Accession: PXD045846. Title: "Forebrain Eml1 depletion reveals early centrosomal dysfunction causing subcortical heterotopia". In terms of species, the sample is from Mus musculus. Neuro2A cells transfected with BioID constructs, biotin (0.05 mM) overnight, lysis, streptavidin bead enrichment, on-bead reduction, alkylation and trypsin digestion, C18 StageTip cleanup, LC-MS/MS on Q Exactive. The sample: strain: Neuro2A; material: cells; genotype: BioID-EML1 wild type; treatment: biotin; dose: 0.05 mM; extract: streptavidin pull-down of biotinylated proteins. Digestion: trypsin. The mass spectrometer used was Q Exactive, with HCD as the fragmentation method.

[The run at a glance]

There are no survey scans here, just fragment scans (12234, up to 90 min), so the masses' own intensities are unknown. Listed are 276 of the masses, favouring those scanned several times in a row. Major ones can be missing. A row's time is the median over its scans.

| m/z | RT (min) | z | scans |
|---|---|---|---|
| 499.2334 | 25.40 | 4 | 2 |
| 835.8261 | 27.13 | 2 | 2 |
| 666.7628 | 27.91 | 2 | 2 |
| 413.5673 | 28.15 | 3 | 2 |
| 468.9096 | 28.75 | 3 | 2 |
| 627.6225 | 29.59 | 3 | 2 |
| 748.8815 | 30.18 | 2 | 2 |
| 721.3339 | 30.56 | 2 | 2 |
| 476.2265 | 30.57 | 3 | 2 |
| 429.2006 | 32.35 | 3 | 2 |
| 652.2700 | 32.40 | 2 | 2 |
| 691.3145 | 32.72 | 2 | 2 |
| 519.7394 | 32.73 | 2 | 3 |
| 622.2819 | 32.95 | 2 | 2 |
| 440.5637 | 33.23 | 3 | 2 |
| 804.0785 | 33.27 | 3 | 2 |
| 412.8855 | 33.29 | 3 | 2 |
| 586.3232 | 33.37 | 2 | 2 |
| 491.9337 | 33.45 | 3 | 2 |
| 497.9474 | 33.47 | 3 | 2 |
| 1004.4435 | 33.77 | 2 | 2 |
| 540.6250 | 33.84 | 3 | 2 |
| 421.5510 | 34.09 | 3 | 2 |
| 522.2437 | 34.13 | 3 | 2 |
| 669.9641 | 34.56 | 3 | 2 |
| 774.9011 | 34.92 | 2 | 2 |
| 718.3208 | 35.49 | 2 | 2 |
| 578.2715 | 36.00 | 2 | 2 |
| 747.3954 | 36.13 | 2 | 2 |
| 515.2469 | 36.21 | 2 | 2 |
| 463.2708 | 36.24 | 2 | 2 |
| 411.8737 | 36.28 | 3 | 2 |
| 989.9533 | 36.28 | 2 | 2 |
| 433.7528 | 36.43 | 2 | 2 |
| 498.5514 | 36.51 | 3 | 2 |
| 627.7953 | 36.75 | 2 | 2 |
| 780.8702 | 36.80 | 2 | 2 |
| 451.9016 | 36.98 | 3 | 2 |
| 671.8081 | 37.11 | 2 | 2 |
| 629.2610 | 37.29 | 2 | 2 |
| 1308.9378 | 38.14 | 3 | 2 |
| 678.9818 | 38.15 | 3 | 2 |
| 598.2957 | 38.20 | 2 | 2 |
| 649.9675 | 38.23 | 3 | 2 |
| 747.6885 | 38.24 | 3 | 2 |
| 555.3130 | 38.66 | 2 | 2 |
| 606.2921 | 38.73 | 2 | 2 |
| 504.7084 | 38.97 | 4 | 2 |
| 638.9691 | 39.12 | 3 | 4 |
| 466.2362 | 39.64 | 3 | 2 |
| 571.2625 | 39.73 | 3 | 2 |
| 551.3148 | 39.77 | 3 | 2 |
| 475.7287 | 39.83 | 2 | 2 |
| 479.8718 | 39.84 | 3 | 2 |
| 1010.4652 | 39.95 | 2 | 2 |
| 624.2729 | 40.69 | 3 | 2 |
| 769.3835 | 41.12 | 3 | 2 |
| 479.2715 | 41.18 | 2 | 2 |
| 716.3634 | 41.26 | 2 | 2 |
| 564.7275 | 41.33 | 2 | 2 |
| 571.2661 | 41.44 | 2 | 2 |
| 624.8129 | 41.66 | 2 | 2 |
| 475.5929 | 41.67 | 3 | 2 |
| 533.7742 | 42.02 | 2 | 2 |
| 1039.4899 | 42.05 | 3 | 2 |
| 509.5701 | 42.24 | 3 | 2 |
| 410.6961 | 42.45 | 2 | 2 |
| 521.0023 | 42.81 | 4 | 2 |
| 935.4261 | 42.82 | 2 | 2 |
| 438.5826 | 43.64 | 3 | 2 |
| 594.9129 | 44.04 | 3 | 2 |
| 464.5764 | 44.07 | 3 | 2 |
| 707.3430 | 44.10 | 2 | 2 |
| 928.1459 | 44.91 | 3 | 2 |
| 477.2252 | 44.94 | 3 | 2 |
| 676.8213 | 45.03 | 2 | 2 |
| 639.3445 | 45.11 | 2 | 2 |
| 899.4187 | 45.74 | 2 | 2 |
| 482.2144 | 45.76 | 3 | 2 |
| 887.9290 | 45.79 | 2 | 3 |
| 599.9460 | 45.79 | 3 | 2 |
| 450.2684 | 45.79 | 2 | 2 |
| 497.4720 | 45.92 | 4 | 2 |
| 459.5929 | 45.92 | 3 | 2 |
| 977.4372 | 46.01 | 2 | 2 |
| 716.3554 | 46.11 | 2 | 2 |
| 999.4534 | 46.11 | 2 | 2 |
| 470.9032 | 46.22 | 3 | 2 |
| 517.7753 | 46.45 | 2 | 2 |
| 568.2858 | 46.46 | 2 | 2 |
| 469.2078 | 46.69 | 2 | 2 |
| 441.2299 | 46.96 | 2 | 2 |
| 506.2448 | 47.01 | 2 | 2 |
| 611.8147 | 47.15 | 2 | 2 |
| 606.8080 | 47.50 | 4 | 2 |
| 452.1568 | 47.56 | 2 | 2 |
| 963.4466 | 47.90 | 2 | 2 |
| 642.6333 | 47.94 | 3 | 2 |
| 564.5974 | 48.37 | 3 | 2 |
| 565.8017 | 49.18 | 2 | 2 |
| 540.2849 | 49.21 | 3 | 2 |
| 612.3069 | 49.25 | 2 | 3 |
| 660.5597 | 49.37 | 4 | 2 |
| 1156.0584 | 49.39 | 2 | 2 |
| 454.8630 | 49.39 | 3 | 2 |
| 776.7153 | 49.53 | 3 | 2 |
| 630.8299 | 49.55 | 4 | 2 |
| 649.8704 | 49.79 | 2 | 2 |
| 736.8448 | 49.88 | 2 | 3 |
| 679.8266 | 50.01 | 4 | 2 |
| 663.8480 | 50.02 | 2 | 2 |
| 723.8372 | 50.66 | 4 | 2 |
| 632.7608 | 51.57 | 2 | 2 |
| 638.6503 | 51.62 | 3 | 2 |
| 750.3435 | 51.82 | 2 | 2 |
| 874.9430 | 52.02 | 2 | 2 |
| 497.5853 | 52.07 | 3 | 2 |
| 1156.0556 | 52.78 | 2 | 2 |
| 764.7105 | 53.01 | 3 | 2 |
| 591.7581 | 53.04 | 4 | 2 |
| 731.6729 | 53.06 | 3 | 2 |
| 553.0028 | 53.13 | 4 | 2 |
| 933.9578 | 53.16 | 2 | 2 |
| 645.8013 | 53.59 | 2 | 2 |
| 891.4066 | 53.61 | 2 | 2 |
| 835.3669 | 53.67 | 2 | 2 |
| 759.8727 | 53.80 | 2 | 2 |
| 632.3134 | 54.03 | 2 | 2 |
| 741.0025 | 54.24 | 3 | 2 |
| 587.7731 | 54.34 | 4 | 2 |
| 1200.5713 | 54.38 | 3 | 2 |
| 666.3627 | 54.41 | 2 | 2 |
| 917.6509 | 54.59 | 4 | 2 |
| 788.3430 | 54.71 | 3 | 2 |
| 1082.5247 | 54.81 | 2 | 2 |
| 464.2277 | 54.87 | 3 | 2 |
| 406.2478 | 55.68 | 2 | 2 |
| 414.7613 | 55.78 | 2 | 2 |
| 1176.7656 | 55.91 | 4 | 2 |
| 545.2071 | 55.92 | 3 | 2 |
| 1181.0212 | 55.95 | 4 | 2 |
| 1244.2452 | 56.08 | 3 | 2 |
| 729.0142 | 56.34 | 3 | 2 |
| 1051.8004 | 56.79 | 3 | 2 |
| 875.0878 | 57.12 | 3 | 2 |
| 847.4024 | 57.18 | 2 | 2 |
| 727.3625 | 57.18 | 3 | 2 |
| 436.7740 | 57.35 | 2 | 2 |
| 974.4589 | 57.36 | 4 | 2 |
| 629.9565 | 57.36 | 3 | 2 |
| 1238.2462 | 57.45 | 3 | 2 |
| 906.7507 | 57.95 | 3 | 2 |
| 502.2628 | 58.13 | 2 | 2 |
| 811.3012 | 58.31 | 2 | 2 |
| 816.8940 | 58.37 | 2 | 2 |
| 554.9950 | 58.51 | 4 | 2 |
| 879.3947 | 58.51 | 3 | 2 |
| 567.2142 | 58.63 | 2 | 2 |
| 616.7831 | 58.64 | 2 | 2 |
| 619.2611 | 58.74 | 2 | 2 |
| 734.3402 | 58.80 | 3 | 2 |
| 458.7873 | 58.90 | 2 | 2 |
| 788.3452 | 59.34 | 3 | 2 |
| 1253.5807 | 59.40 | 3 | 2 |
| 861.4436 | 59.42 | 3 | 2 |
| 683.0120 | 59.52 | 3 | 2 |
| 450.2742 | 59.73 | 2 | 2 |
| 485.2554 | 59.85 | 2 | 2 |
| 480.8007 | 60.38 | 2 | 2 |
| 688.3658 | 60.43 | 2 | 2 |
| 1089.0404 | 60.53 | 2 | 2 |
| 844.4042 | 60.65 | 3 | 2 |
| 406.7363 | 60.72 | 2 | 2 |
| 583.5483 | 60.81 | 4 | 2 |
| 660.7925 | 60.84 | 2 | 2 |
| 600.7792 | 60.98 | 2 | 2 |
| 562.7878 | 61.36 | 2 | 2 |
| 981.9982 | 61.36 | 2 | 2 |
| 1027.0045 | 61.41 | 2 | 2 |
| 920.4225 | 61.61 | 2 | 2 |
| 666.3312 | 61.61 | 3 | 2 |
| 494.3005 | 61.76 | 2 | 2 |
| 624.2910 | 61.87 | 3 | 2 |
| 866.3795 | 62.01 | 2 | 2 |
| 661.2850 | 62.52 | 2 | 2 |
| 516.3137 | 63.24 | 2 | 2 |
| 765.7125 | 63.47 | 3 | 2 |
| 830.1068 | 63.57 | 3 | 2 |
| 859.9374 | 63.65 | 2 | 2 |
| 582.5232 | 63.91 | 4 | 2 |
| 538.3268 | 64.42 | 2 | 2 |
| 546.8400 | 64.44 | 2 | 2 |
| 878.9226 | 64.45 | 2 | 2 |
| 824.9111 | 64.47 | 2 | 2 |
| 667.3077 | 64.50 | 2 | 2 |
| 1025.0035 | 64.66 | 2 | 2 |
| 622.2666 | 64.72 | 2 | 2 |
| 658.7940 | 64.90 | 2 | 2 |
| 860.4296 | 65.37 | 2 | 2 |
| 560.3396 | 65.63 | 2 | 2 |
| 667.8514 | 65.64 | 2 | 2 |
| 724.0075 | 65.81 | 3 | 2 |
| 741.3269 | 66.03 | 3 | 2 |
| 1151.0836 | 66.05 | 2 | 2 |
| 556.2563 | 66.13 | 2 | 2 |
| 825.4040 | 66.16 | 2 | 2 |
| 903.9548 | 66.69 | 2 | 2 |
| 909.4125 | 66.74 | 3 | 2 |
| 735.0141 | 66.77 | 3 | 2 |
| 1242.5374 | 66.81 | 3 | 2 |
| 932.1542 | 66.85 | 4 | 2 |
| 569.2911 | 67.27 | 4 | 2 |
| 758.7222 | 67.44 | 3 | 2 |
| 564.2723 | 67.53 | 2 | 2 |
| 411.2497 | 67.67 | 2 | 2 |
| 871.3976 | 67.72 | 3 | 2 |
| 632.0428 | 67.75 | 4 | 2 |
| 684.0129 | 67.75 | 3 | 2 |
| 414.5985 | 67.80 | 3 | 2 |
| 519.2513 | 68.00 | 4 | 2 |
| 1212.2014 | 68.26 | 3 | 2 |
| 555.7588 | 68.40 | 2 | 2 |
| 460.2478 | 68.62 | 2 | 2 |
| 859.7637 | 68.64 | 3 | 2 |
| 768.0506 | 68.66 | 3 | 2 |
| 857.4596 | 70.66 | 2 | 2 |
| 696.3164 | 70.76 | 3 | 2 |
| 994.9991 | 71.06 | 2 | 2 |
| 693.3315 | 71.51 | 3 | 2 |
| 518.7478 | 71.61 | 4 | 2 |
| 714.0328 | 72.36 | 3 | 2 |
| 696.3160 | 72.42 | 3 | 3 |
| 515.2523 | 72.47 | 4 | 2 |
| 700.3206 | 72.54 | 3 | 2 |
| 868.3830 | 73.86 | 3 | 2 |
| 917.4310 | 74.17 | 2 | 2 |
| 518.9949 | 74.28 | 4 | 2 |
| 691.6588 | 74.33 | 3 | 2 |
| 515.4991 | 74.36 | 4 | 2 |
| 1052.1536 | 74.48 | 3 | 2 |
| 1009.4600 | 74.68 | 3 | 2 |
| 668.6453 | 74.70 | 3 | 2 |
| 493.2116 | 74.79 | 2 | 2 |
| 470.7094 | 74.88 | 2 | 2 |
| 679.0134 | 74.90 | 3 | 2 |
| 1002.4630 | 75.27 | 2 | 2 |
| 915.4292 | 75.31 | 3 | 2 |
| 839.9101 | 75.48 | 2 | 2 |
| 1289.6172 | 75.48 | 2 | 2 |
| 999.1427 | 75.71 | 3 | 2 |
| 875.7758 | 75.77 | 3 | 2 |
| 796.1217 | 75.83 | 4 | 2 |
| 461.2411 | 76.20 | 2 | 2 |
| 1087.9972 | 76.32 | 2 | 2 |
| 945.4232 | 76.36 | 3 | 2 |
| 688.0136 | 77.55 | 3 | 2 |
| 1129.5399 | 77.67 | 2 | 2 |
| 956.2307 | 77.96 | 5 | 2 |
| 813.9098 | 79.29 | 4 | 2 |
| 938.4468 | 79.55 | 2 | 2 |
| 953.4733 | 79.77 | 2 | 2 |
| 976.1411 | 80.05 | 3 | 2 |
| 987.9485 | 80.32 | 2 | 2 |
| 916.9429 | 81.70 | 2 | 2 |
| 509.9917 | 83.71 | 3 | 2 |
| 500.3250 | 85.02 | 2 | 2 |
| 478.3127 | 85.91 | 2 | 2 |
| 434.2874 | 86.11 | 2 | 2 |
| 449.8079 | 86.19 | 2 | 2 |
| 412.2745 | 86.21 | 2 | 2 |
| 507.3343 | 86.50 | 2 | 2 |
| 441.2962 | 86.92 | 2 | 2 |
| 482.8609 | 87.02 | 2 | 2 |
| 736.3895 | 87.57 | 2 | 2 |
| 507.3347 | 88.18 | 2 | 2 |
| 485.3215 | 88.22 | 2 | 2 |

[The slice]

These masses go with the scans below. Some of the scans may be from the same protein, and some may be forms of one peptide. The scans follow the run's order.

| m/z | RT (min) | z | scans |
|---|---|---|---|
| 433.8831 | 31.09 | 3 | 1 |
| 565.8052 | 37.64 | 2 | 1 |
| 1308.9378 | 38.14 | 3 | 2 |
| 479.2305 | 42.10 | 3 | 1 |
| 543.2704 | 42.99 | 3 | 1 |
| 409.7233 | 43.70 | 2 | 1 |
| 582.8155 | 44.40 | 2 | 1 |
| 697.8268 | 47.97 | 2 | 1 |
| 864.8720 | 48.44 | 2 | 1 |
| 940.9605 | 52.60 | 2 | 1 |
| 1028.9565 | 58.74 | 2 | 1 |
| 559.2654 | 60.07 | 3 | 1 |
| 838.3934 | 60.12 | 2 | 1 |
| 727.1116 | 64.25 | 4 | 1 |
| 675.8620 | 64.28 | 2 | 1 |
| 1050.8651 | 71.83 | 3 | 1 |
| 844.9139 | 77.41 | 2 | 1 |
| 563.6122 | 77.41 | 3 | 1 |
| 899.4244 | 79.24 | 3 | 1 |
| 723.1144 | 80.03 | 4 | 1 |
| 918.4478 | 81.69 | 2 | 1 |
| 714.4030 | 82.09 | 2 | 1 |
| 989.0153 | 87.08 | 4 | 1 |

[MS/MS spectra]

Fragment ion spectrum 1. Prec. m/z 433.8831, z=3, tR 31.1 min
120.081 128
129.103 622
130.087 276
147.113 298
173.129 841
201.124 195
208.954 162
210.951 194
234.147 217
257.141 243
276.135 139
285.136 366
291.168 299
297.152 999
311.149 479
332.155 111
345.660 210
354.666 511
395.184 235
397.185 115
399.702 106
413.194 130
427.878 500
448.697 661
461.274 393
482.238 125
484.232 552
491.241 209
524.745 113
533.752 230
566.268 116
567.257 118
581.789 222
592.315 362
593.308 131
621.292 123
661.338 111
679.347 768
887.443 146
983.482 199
Assignment: HFQAHSMGLGSK, probability 90%
Source protein: Pyruvate carboxylase, mitochondrial (Pc, Q05920)
What each peak is: y7 679.347; b8++ 448.697; y1-H2O 129.103; b4 484.232; b6++ 354.666; prec-H2O+++ 427.878; b5++ 311.149; y5 461.274; b2 285.136; y6 592.315; y3 291.168; y1 147.113; y1-NH3 130.087; a2 257.141; b3-H2O 395.184; b10++ 533.752; y11++ 581.789; y2 234.147; b6-H2O++ 345.660; y9 887.443; int(FQ) 276.135; b3 413.194; immonium F 120.081; b5 621.292; b10-H2O++ 524.745; y7-H2O 661.338; y8-H2O++ 399.702

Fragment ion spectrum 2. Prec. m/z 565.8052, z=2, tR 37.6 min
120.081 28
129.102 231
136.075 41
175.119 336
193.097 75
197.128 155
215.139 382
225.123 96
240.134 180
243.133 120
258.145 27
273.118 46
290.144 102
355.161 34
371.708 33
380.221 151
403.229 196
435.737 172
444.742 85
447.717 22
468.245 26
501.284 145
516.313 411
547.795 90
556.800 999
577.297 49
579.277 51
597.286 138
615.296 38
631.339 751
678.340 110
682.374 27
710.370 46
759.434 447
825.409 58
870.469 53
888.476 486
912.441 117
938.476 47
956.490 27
Assignment: ELEKDLIDR, probability 99%
Source protein: Pyruvate carboxylase, mitochondrial (Pc, Q05920)
What each peak is: prec-H2O++ 556.800; y5 631.339; y7 888.476; y6 759.434; y4 516.313; a2 215.139; y1 175.119; y3 403.229; int(EK-H2O) 240.134; y7-H2O++ 435.737; y6++ 380.221; y8++ 501.284; b5-H2O 597.286; b2 243.133; y2 290.144; b2-H2O 225.123; y7++ 444.742; y7-H2O 870.469; b8-H2O 938.476; b6-H2O 710.370; y2-NH3 273.118; b5 615.296; y6-NH3++ 371.708; int(EK) 258.145; b8 956.490

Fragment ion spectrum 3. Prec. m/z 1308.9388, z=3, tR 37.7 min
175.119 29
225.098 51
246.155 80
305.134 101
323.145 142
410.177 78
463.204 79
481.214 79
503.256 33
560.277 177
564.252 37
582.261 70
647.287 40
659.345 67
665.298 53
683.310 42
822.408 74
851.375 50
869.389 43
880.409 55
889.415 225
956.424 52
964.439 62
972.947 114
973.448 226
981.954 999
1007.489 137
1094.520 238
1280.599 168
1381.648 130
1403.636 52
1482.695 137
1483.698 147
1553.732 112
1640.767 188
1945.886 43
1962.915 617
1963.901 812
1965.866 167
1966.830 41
Assignment: no confident match

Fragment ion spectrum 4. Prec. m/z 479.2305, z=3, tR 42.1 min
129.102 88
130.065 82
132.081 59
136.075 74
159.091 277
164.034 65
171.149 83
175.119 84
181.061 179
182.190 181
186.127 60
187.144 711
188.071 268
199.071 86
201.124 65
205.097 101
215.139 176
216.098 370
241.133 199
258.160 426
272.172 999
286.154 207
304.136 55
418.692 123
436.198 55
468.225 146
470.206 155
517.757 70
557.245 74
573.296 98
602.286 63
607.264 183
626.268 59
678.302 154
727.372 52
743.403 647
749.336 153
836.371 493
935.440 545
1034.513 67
Assignment: no peptide assigned

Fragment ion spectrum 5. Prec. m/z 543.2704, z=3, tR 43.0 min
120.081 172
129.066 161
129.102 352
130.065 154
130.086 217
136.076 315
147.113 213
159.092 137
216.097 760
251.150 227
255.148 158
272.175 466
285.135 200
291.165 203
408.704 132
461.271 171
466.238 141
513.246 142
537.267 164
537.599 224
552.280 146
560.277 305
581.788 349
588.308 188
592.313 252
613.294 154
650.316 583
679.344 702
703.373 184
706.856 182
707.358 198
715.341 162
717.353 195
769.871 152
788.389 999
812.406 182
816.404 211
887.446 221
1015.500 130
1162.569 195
Relative to scan 1, this peptide measures about 328.16 Da heavier. Recurring here: that scan's y1, y3, y5, y6, y7, y9 and y11++. Shifted by that mass: that scan's b4 to 812.406 (b7 here).
Assignment: TNLHFQAHSMGLGSK, probability 99%
Source protein: Pyruvate carboxylase, mitochondrial (Pc, Q05920)
What each peak is: b2 216.097; y7 679.344; y12++ 650.316; y1-H2O 129.102; y11++ 581.788; y6 592.313; int(LH) 251.150; prec-NH3+++ 537.599; y9 887.446; y1-NH3 130.086; y1 147.113; y8 816.404; y3 291.165; int(HF) 285.135; y13++ 13C 707.358; y11 1162.569; y13++ 706.856; b7 812.406; immonium F 120.081; y5 461.271; prec-H2O+++ 537.267; b4 466.238; y8++ 408.704; y10 1015.500

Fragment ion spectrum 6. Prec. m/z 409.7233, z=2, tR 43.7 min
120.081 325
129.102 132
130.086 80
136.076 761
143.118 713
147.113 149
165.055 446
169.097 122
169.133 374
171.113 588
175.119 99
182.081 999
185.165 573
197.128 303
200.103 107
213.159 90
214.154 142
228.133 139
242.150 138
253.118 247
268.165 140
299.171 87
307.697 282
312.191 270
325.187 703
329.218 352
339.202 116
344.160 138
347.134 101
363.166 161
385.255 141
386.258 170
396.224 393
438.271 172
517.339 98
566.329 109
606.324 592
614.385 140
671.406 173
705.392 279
Assignment: GLAPVQAY, probability 99%
Source protein: Pyruvate carboxylase, mitochondrial (Pc, Q05920)
What each peak is: y1 182.081; immonium Y 136.076; a2 143.118; int(PVQ) 325.187; b2 171.113; int(APVQ) 396.224; y2 253.118; b5 438.271; y3-H2O 363.166; a3 214.154; int(APV) 268.165; b3 242.150; b4 339.202; b6 566.329; int(VQA) 299.171

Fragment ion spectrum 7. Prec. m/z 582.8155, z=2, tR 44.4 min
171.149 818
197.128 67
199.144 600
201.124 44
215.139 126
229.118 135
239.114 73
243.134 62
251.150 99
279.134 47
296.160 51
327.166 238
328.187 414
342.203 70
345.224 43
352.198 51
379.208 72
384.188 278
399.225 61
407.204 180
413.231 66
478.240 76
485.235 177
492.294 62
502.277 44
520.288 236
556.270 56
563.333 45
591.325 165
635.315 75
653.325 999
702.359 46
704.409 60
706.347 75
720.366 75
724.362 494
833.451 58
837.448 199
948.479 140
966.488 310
Assignment: VVEIAPATHLD, probability 99%
Source protein: Pyruvate carboxylase, mitochondrial (Pc, Q05920)
What each peak is: y6 653.325; a2 171.149; b2 199.144; y7 724.362; b3 328.187; y9 966.488; y3 384.188; y6++ 327.166; int(PATHL) 520.288; y8 837.448; int(PATH) 407.204; y4 485.235; y9-H2O 948.479; y2-H2O 229.118; int(EI-CO) 215.139; int(HL) 251.150; y6-H2O 635.315; y7-H2O 706.347; int(TH) 239.114; int(VEI) 342.203; int(EI) 243.134; y5 556.270; int(THL) 352.198

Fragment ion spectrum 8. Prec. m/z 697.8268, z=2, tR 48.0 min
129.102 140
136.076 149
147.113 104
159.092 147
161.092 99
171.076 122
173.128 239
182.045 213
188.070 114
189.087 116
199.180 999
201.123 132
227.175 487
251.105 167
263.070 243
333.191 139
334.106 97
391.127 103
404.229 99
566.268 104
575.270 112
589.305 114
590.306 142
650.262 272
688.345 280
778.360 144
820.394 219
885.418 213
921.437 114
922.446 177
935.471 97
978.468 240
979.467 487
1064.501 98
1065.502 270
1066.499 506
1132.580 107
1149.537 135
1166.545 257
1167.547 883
Assignment: DM[+15.9949]AGLLKPAAC[+57.0215]TM, probability 85%
Source protein: Pyruvate carboxylase, mitochondrial (Pc, Q05920)
What each peak is: y6 650.262; b2 263.070; y2 251.105; y7 778.360; y11 1132.580; b4 391.127; b3 334.106

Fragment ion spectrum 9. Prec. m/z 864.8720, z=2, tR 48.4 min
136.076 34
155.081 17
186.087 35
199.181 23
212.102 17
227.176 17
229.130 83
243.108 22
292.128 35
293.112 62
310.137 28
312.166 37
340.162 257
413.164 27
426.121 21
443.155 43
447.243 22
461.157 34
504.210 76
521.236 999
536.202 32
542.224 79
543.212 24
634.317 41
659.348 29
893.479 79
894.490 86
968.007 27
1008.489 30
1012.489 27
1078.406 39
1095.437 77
Assignment: SGNSDVYENEIPGGQY, probability 90%
Source protein: Pyruvate carboxylase, mitochondrial (Pc, Q05920)
What each peak is: y5 521.236; int(PGGQ) 340.162; b6-H2O 542.224; b10 1095.437; y5-NH3 504.210; y2-NH3 293.112; b5-H2O 443.155; y6 634.317; b10-NH3 1078.406; y2-H2O 292.128; int(GQ) 186.087; immonium Y 136.076; b5 461.157; y2 310.137; b6-NH3 543.212; int(GGQ) 243.108; int(PGG) 212.102; int(PG) 155.081

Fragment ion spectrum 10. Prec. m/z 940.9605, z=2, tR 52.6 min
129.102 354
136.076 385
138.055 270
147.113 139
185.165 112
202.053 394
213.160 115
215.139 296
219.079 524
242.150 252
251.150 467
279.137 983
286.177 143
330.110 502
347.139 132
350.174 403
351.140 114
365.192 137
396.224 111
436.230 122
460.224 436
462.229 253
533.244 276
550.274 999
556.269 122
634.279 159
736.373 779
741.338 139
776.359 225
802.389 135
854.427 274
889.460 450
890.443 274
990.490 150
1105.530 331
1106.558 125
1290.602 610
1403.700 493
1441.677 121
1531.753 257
Assignment: IHNANPELTDGQIQAM[+15.9949]L, probability 99%
Source protein: Acetyl-CoA carboxylase 1 (Acaca, Q5SWU9)
What each peak is: b5 550.274; y2 279.137; b12 1290.602; int(AM[+15.9949]) 219.079; b13 1403.700; b2 251.150; b8 889.460; y4-H2O 460.224; y3 350.174; b10 1105.530; y2-CH4SO 215.139; b5-NH3 533.244; b14 1531.753; int(QI) 242.150; b7 776.359; b9 990.490; y3-CH4SO 286.177; b3 365.192; int(QAM[+15.9949]) 347.139; b4 436.230

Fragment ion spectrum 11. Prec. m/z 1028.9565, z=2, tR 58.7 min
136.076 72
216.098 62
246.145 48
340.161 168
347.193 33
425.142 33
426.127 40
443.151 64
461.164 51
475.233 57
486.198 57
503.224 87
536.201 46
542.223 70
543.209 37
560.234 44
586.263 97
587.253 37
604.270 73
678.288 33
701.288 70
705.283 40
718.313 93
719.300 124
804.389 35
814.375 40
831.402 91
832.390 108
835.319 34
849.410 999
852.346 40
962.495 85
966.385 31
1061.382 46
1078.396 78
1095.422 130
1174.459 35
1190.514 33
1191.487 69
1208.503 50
Compared with scan 9, this peptide measures about 328.17 Da heavier. The peaks in common include scan 9's b5 and b10. Moved by the same mass: scan 9's y5 to 849.410 (y8 here), y6 to 962.495 (y9 here).
Assignment: SGNSDVYENEIPGGQYTNL, probability 90%
Source protein: Pyruvate carboxylase, mitochondrial (Pc, Q05920)
What each peak is: y8 849.410; int(PGGQ) 340.161; b10 1095.422; y8-NH3 832.390; y8-H2O 831.402; int(PGGQY) 503.224; y9 962.495; b10-NH3 1078.396; int(PGGQYT) 604.270; immonium Y 136.076; b6-H2O 542.223; b11-NH3 1191.487; b5-H2O 443.151; int(TN) 216.098; b5 461.164; b11 1208.503; y2 246.145; int(YENE) 536.201; b6 560.234; b7-H2O 705.283; b8 852.346; b6-NH3 543.209; b8-NH3 835.319; y3 347.193; b9 966.385

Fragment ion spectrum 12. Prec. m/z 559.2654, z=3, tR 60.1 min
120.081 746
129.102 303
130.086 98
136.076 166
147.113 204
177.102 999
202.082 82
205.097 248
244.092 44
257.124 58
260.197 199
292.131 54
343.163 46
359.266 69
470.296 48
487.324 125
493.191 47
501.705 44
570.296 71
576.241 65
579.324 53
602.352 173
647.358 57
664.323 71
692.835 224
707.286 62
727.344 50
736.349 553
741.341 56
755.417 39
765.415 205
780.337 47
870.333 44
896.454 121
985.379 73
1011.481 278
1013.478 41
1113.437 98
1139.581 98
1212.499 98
Assignment: GFSGGMKDMYDQVLK, probability 99%
Source protein: Acetyl-CoA carboxylase 1 (Acaca, Q5SWU9)
What each peak is: a2 177.102; immonium F 120.081; y13++ 736.349; y1-H2O 129.102; y8 1011.481; b2 205.097; y12++ 692.835; y6 765.415; y1 147.113; y2 260.197; y5 602.352; immonium Y 136.076; y4 487.324; y7 896.454; y9 1139.581; y1-NH3 130.086; int(SGG) 202.082; y9++ 570.296; y11++ 664.323; y3 359.266; b3 292.131; y13-H2O++ 727.344; y4-NH3 470.296; b8 780.337; int(DQV) 343.163; int(DQ) 244.092

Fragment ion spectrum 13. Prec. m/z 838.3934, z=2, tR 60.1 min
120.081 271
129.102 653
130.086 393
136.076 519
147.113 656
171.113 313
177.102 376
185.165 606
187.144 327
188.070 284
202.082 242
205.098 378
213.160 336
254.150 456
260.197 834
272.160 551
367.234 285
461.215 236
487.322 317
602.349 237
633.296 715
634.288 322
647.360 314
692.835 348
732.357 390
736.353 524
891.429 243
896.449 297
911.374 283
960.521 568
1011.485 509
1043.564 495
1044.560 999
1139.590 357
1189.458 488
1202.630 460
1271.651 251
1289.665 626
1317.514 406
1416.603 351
Same neutral mass as scan 12, at another charge and at about the same time. The peaks in common include scan 12's y2, y4, y5, y7, y8, y9, y12++ and y13++.
Assignment: GFSGGMKDMYDQVLK, probability 99%
Source protein: Acetyl-CoA carboxylase 1 (Acaca, Q5SWU9)
What each peak is: y2 260.197; y1 147.113; y1-H2O 129.102; int(VL-CO) 185.165; y13++ 736.353; immonium Y 136.076; y8 1011.485; b11 1189.458; b12 1317.514; y1-NH3 130.086; b2 205.098; a2 177.102; y9 1139.590; b13 1416.603; y12++ 692.835; int(VL) 213.160; y4 487.322; y7 896.449; b9 911.374; immonium F 120.081; int(SGG) 202.082; y5 602.349

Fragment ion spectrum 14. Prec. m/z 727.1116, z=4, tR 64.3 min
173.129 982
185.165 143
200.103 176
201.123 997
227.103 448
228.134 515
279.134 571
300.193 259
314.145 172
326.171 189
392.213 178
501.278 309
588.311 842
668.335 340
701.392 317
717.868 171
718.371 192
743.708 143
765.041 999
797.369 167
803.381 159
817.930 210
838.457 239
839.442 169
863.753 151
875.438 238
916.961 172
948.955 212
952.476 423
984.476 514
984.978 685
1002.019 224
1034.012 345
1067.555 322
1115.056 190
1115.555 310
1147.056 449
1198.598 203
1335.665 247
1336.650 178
Assignment: SLVQANPEVAM[+15.9949]DSIVHMTQHISPTQR, probability 99%
Source protein: Acetyl-CoA carboxylase 1 (Acaca, Q5SWU9)
What each peak is: y20+++ 765.041; b2 201.123; a2 173.129; y5 588.311; y17++ 13C 984.978; int(VQ) 228.134; y17++ 984.476; y20++ 1147.056; int(PE) 227.103; y17-CH4SO++ 952.476; y18++ 1034.012; y11++ 668.335; y9 1067.555; y6 701.392; y20-CH4SO++ 13C 1115.555; y4 501.278; b3 300.193; y11 1335.665; y7 838.457; y15++ 875.438; y16++ 948.955; y14++ 817.930; y10 1198.598; y12++ 13C 718.371; y20-CH4SO++ 1115.056; int(PEV) 326.171; int(QA) 200.103; int(QAN) 314.145; y16-CH4SO++ 916.961; y12++ 717.868

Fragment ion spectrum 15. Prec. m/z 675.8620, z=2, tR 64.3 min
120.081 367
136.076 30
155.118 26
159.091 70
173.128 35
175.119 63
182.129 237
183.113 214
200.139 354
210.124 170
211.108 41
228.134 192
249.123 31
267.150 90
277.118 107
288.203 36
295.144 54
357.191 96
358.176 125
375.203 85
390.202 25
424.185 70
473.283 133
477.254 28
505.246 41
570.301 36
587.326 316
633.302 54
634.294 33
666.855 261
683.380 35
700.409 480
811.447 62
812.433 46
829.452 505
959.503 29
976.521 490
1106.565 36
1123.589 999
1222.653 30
Assignment: QVFFELNGQLR, probability 99%
Source protein: Pyruvate carboxylase, mitochondrial (Pc, Q05920)
What each peak is: y9 1123.589; y7 829.452; y8 976.521; y6 700.409; immonium F 120.081; a2 200.139; y5 587.326; prec-H2O++ 666.855; b2 228.134; b2-H2O 210.124; y4 473.283; b3-NH3 358.176; int(FE) 277.118; b3-H2O 357.191; int(FF-CO) 267.150; b3 375.203; int(FFE) 424.185; y1 175.119; y7-H2O 811.447; b5-H2O 633.302; int(FF) 295.144; y7-NH3 812.433; b4-NH3 505.246; b2-NH3 211.108; y2 288.203; y5-NH3 570.301; y9-NH3 1106.565; y6-NH3 683.380; int(FE-CO) 249.123; y10 1222.653; y8-NH3 959.503; int(FEL) 390.202

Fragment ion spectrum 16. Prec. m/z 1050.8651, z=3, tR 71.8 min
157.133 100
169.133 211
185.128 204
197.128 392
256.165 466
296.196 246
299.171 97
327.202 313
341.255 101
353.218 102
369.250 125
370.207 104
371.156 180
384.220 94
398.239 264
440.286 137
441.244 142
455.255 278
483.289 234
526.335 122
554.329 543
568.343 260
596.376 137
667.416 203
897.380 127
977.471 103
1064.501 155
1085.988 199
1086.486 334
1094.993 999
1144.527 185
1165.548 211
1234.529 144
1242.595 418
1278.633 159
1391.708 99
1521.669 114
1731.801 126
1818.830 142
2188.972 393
Assignment: AIAIAAGVPVVPGTDSPISSLHEAHEFSNTY, probability 90%
Source protein: a variant or close relative of Pyruvate carboxylase, mitochondrial (Pc, Q05920)
What each peak is: y20++ 1094.993; b3 256.165; y23++ 1242.595; y20 2188.972; int(VP) 197.128; y20-NH3++ 1086.486; int(AIAA) 327.202; b7 568.343; int(VPV) 296.196; int(VP-CO) 169.133; b2 185.128; b8 667.416; y20-H2O++ 1085.988; y21++ 1144.527; int(PGTD) 371.156; y10 1234.529; y16 1818.830; b5 440.286; y7 897.380; y15 1731.801; b4 369.250; y13 1521.669; int(GVPV) 353.218; a4 341.255; a2 157.133; int(AAGV) 299.171

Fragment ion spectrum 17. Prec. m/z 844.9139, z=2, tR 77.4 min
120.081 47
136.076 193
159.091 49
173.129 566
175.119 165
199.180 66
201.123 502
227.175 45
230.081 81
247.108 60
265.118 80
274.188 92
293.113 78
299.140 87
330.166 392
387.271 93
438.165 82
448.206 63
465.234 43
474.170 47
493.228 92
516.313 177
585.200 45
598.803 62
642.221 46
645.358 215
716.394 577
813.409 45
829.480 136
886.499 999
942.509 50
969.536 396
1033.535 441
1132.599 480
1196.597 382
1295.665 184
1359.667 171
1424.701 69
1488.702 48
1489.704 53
Assignment: SLEYYM[+15.9949]GLAEELVR, probability 99%
Source protein: Pyruvate carboxylase, mitochondrial (Pc, Q05920)
What each peak is: y8 886.499; y6 716.394; a2 173.129; b2 201.123; y10-CH4SO 1132.599; y9 1033.535; y9-CH4SO 969.536; b3 330.166; y10 1196.597; y5 645.358; immonium Y 136.076; y11-CH4SO 1295.665; y4 516.313; y11 1359.667; y1 175.119; y7 829.480; y3 387.271; b4 493.228; y2 274.188; int(EY-CO) 265.118; int(EY) 293.113; y12-CH4SO 1424.701; y10++ 598.803; y12 13C 1489.704; y12 1488.702; int(YYM[+15.9949]) 474.170; a4 465.234

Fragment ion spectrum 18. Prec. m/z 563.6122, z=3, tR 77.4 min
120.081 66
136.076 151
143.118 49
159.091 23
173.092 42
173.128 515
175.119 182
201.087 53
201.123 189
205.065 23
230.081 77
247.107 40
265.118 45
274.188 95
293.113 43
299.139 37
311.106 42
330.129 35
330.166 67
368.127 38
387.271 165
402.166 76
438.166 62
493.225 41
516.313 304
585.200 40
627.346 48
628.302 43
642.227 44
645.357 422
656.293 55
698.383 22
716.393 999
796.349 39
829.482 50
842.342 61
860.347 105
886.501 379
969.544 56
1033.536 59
The same neutral mass as scan 17, at another charge and at about the same time. Recurring here: scan 17's y2, y3, y4, y5, y6, y7, y8 and y9.
Assignment: SLEYYM[+15.9949]GLAEELVR, probability 99%
Source protein: Pyruvate carboxylase, mitochondrial (Pc, Q05920)
What each peak is: y6 716.393; a2 173.128; y5 645.357; y8 886.501; y4 516.313; b2 201.123; y1 175.119; y3 387.271; immonium Y 136.076; b7 860.347; y2 274.188; b3 330.166; b7-H2O 842.342; y9 1033.536; b5 656.293; int(AE) 201.087; y7 829.482; y5-H2O 627.346; int(EY-CO) 265.118; int(EY) 293.113; a5 628.302; int(YM[+15.9949]) 311.106; int(AE-CO) 173.092; b4 493.225; b7-CH4SO 796.349; int(YM[+15.9949]G) 368.127; int(AEE) 330.129; int(M[+15.9949]G) 205.065; y6-H2O 698.383

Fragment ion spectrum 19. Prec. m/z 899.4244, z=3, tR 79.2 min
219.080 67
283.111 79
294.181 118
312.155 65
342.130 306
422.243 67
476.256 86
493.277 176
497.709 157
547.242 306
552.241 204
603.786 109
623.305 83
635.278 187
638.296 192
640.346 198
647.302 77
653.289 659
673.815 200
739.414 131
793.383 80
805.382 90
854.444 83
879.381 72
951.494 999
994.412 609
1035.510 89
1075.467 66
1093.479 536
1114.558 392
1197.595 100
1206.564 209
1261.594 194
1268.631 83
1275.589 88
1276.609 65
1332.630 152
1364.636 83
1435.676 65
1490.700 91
Assignment: HGEEVTPEDVLSAAM[+15.9949]YPDVFAQFK, probability 99%
Source protein: Pyruvate carboxylase, mitochondrial (Pc, Q05920)
What each peak is: y8 951.494; b6 653.289; b9 994.412; b10 1093.479; y9 1114.558; b10++ 547.242; int(PED) 342.130; b11 1206.564; b5 552.241; b13-H2O++ 673.815; y5 640.346; y10 1261.594; b12-H2O++ 638.296; b6-H2O 635.278; y4 493.277; b9++ 497.709; y11 1332.630; y6 739.414; y2 294.181; b11++ 603.786; y10-CH4SO 1197.595; y13 1490.700; b23++ 1275.589; y11-CH4SO 1268.631; y7 854.444; b13 1364.636; y14-H2O++ 793.383; b12++ 647.302; b8 879.381; y3 422.243; int(AM[+15.9949]) 219.080; b10-H2O 1075.467; int(PDV) 312.155; b14 1435.676

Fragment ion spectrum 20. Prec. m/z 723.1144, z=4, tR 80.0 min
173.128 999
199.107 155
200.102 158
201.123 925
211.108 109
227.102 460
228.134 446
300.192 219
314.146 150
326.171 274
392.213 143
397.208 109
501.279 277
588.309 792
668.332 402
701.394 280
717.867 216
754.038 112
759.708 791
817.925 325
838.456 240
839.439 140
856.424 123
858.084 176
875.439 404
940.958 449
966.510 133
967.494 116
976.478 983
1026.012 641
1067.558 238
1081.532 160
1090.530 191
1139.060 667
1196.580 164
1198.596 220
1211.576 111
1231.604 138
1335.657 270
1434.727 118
Compared with scan 14, this peptide measures about 15.99 Da lighter. Shared peaks include that scan's y7, y9, y10, y11, y11++, y12++, y14++ and y15++. Moved by the same mass, divided by the ion's charge: scan 14's y16++ to 940.958, y17++ to 976.478, y18++ to 1026.012, y20++ to 1139.060, y20+++ to 759.708.
Assignment: SLVQANPEVAMDSIVHMTQHISPTQR, probability 99%
Source protein: Acetyl-CoA carboxylase 1 (Acaca, Q5SWU9)
What each peak is: a2 173.128; y17++ 976.478; b2 201.123; y5 588.309; y20+++ 759.708; y20++ 1139.060; y18++ 1026.012; int(PE) 227.102; y16++ 940.958; int(VQ) 228.134; y15++ 875.439; y11++ 668.332; y14++ 817.925; y6 701.394; y4 501.279; int(PEV) 326.171; y11 1335.657; y7 838.456; y9 1067.558; y10 1198.596; b3 300.192; y12++ 717.867; y19++ 1090.530; y19-H2O++ 1081.532; int(QA) 200.102; int(PT) 199.107; int(QAN) 314.146; y22++ 1231.604; y8 966.510; y12 1434.727; int(PEVA) 397.208

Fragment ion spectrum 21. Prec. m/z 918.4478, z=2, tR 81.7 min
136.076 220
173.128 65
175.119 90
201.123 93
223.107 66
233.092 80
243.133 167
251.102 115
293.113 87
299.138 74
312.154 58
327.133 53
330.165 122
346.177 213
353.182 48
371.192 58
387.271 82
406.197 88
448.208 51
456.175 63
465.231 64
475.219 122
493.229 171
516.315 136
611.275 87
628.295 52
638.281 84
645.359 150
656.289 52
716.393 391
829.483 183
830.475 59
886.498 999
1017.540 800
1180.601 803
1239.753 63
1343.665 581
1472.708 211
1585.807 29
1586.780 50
Against scan 18, this peptide measures about 147.07 Da heavier. Shared peaks include scan 18's y1, y3, y4, y5, y6, y7 and y8. Moved by the same mass: scan 18's y9 to 1180.601 (y10 here).
Assignment: YSLEYYMGLAEELVR, probability 99%
Source protein: Pyruvate carboxylase, mitochondrial (Pc, Q05920)
What each peak is: y8 886.498; y10 1180.601; y9 1017.540; y11 1343.665; y6 716.393; immonium Y 136.076; b3-H2O 346.177; y12 1472.708; y7 829.483; b4 493.229; int(LE) 243.133; y5 645.359; y4 516.315; b4-H2O 475.219; int(SLE) 330.165; b2 251.102; int(SL) 201.123; y1 175.119; int(LEY) 406.197; int(EY) 293.113; b5-H2O 638.281; y3 387.271; b2-H2O 233.092; int(YY-CO) 299.138; a2 223.107; int(SL-CO) 173.128; a4 465.231; int(EYY) 456.175; int(GLAE) 371.192; int(SLE-H2O) 312.154; int(YY) 327.133; b5 656.289; a5 628.295

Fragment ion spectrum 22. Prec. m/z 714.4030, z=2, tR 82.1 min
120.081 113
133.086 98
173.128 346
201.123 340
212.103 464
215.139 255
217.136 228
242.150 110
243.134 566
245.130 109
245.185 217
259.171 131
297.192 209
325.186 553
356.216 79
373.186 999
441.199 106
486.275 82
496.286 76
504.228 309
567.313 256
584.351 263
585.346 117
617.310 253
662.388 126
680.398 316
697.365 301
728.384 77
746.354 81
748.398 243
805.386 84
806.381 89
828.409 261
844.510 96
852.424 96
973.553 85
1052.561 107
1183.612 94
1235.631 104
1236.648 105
Assignment: ELIPNIPFQMLL, probability 99%
Source protein: Pyruvate carboxylase, mitochondrial (Pc, Q05920)
What each peak is: int(PFQ) 373.186; b2 243.134; int(IPN) 325.186; b6 680.398; int(PFQM) 504.228; int(PNIPFQ) 697.365; b5 567.313; a2 215.139; int(PFQML) 617.310; y6 748.398; y2 245.185; b6-H2O 662.388; immonium F 120.081; b9 1052.561; b10 1183.612; y4-H2O 486.275; b3 356.216

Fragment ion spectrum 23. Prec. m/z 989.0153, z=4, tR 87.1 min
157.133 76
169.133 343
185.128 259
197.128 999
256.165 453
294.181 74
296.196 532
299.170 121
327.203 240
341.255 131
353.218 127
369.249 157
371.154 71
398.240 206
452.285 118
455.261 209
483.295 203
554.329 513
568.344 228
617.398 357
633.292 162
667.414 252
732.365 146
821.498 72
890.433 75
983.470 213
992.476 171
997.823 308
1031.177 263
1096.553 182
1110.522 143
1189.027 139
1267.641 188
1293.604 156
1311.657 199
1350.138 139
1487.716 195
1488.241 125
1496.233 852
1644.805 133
Compared with scan 16, this peptide measures about 802.46 Da heavier. Recurring here: scan 16's b2, b3, b4, b7 and b8. Shifted by that mass, divided by the ion's charge: scan 16's y20++ to 1496.233 (y27++ here).
Assignment: AIAIAAGVPVVPGTDSPISSLHEAHEFSNTYGFPIIFK, probability 90%
Source protein: a variant or close relative of Pyruvate carboxylase, mitochondrial (Pc, Q05920)
What each peak is: y27++ 1496.233; int(VPV) 296.196; b3 256.165; y5 617.398; y27+++ 997.823; b2 185.128; b8 667.414; int(AIAA) 327.203; b7 568.344; y27-NH3++ 1487.716; y22++ 1267.641; b4 369.249; a4 341.255; int(GVPV) 353.218; int(AAGV) 299.170; a2 157.133; y2 294.181; y7 821.498; int(PGTD) 371.154

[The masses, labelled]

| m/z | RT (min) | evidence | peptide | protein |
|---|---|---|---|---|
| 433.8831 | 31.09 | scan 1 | HFQAHSMGLGSK | Pc |
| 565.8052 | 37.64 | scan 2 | ELEKDLIDR | Pc |
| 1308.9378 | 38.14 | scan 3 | unknown | - |
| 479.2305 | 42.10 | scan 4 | unknown | - |
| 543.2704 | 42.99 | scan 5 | TNLHFQAHSMGLGSK | Pc |
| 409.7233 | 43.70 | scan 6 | GLAPVQAY | Pc |
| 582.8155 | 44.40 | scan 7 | VVEIAPATHLD | Pc |
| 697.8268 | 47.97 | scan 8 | DM[+15.9949]AGLLKPAAC[+57.0215]TM | Pc |
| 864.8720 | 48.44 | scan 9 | SGNSDVYENEIPGGQY | Pc |
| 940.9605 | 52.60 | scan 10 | IHNANPELTDGQIQAM[+15.9949]L | Acaca |
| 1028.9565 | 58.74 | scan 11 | SGNSDVYENEIPGGQYTNL | Pc |
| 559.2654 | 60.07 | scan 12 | GFSGGMKDMYDQVLK | Acaca |
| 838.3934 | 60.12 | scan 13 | GFSGGMKDMYDQVLK | Acaca |
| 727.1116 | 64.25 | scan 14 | SLVQANPEVAM[+15.9949]DSIVHMTQHISPTQR | Acaca |
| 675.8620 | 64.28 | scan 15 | QVFFELNGQLR | Pc |
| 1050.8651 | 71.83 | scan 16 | AIAIAAGVPVVPGTDSPISSLHEAHEFSNTY | a variant or close relative of Pc |
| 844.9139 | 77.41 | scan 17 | SLEYYM[+15.9949]GLAEELVR | Pc |
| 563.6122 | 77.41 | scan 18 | SLEYYM[+15.9949]GLAEELVR | Pc |
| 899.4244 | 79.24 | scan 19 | HGEEVTPEDVLSAAM[+15.9949]YPDVFAQFK | Pc |
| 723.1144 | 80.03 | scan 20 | SLVQANPEVAMDSIVHMTQHISPTQR | Acaca |
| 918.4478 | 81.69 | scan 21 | YSLEYYMGLAEELVR | Pc |
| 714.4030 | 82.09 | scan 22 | ELIPNIPFQMLL | Pc |
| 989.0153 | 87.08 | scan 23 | AIAIAAGVPVVPGTDSPISSLHEAHEFSNTYGFPIIFK | a variant or close relative of Pc |

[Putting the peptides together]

- Scans 1, 2, 5, 6, 7, 8, 9, 11, 15, 16, 17, 18, 19, 21, 22 and 23: 15 peptides of Pyruvate carboxylase, mitochondrial (Pc, Q05920) or of its close relatives.
- Scans 10, 12, 13, 14 and 20: 3 peptides of Acetyl-CoA carboxylase 1 (Acaca, Q5SWU9). These scans cover residues 2047-2061, 2231-2247 and 2305-2330 of its 2345 residues.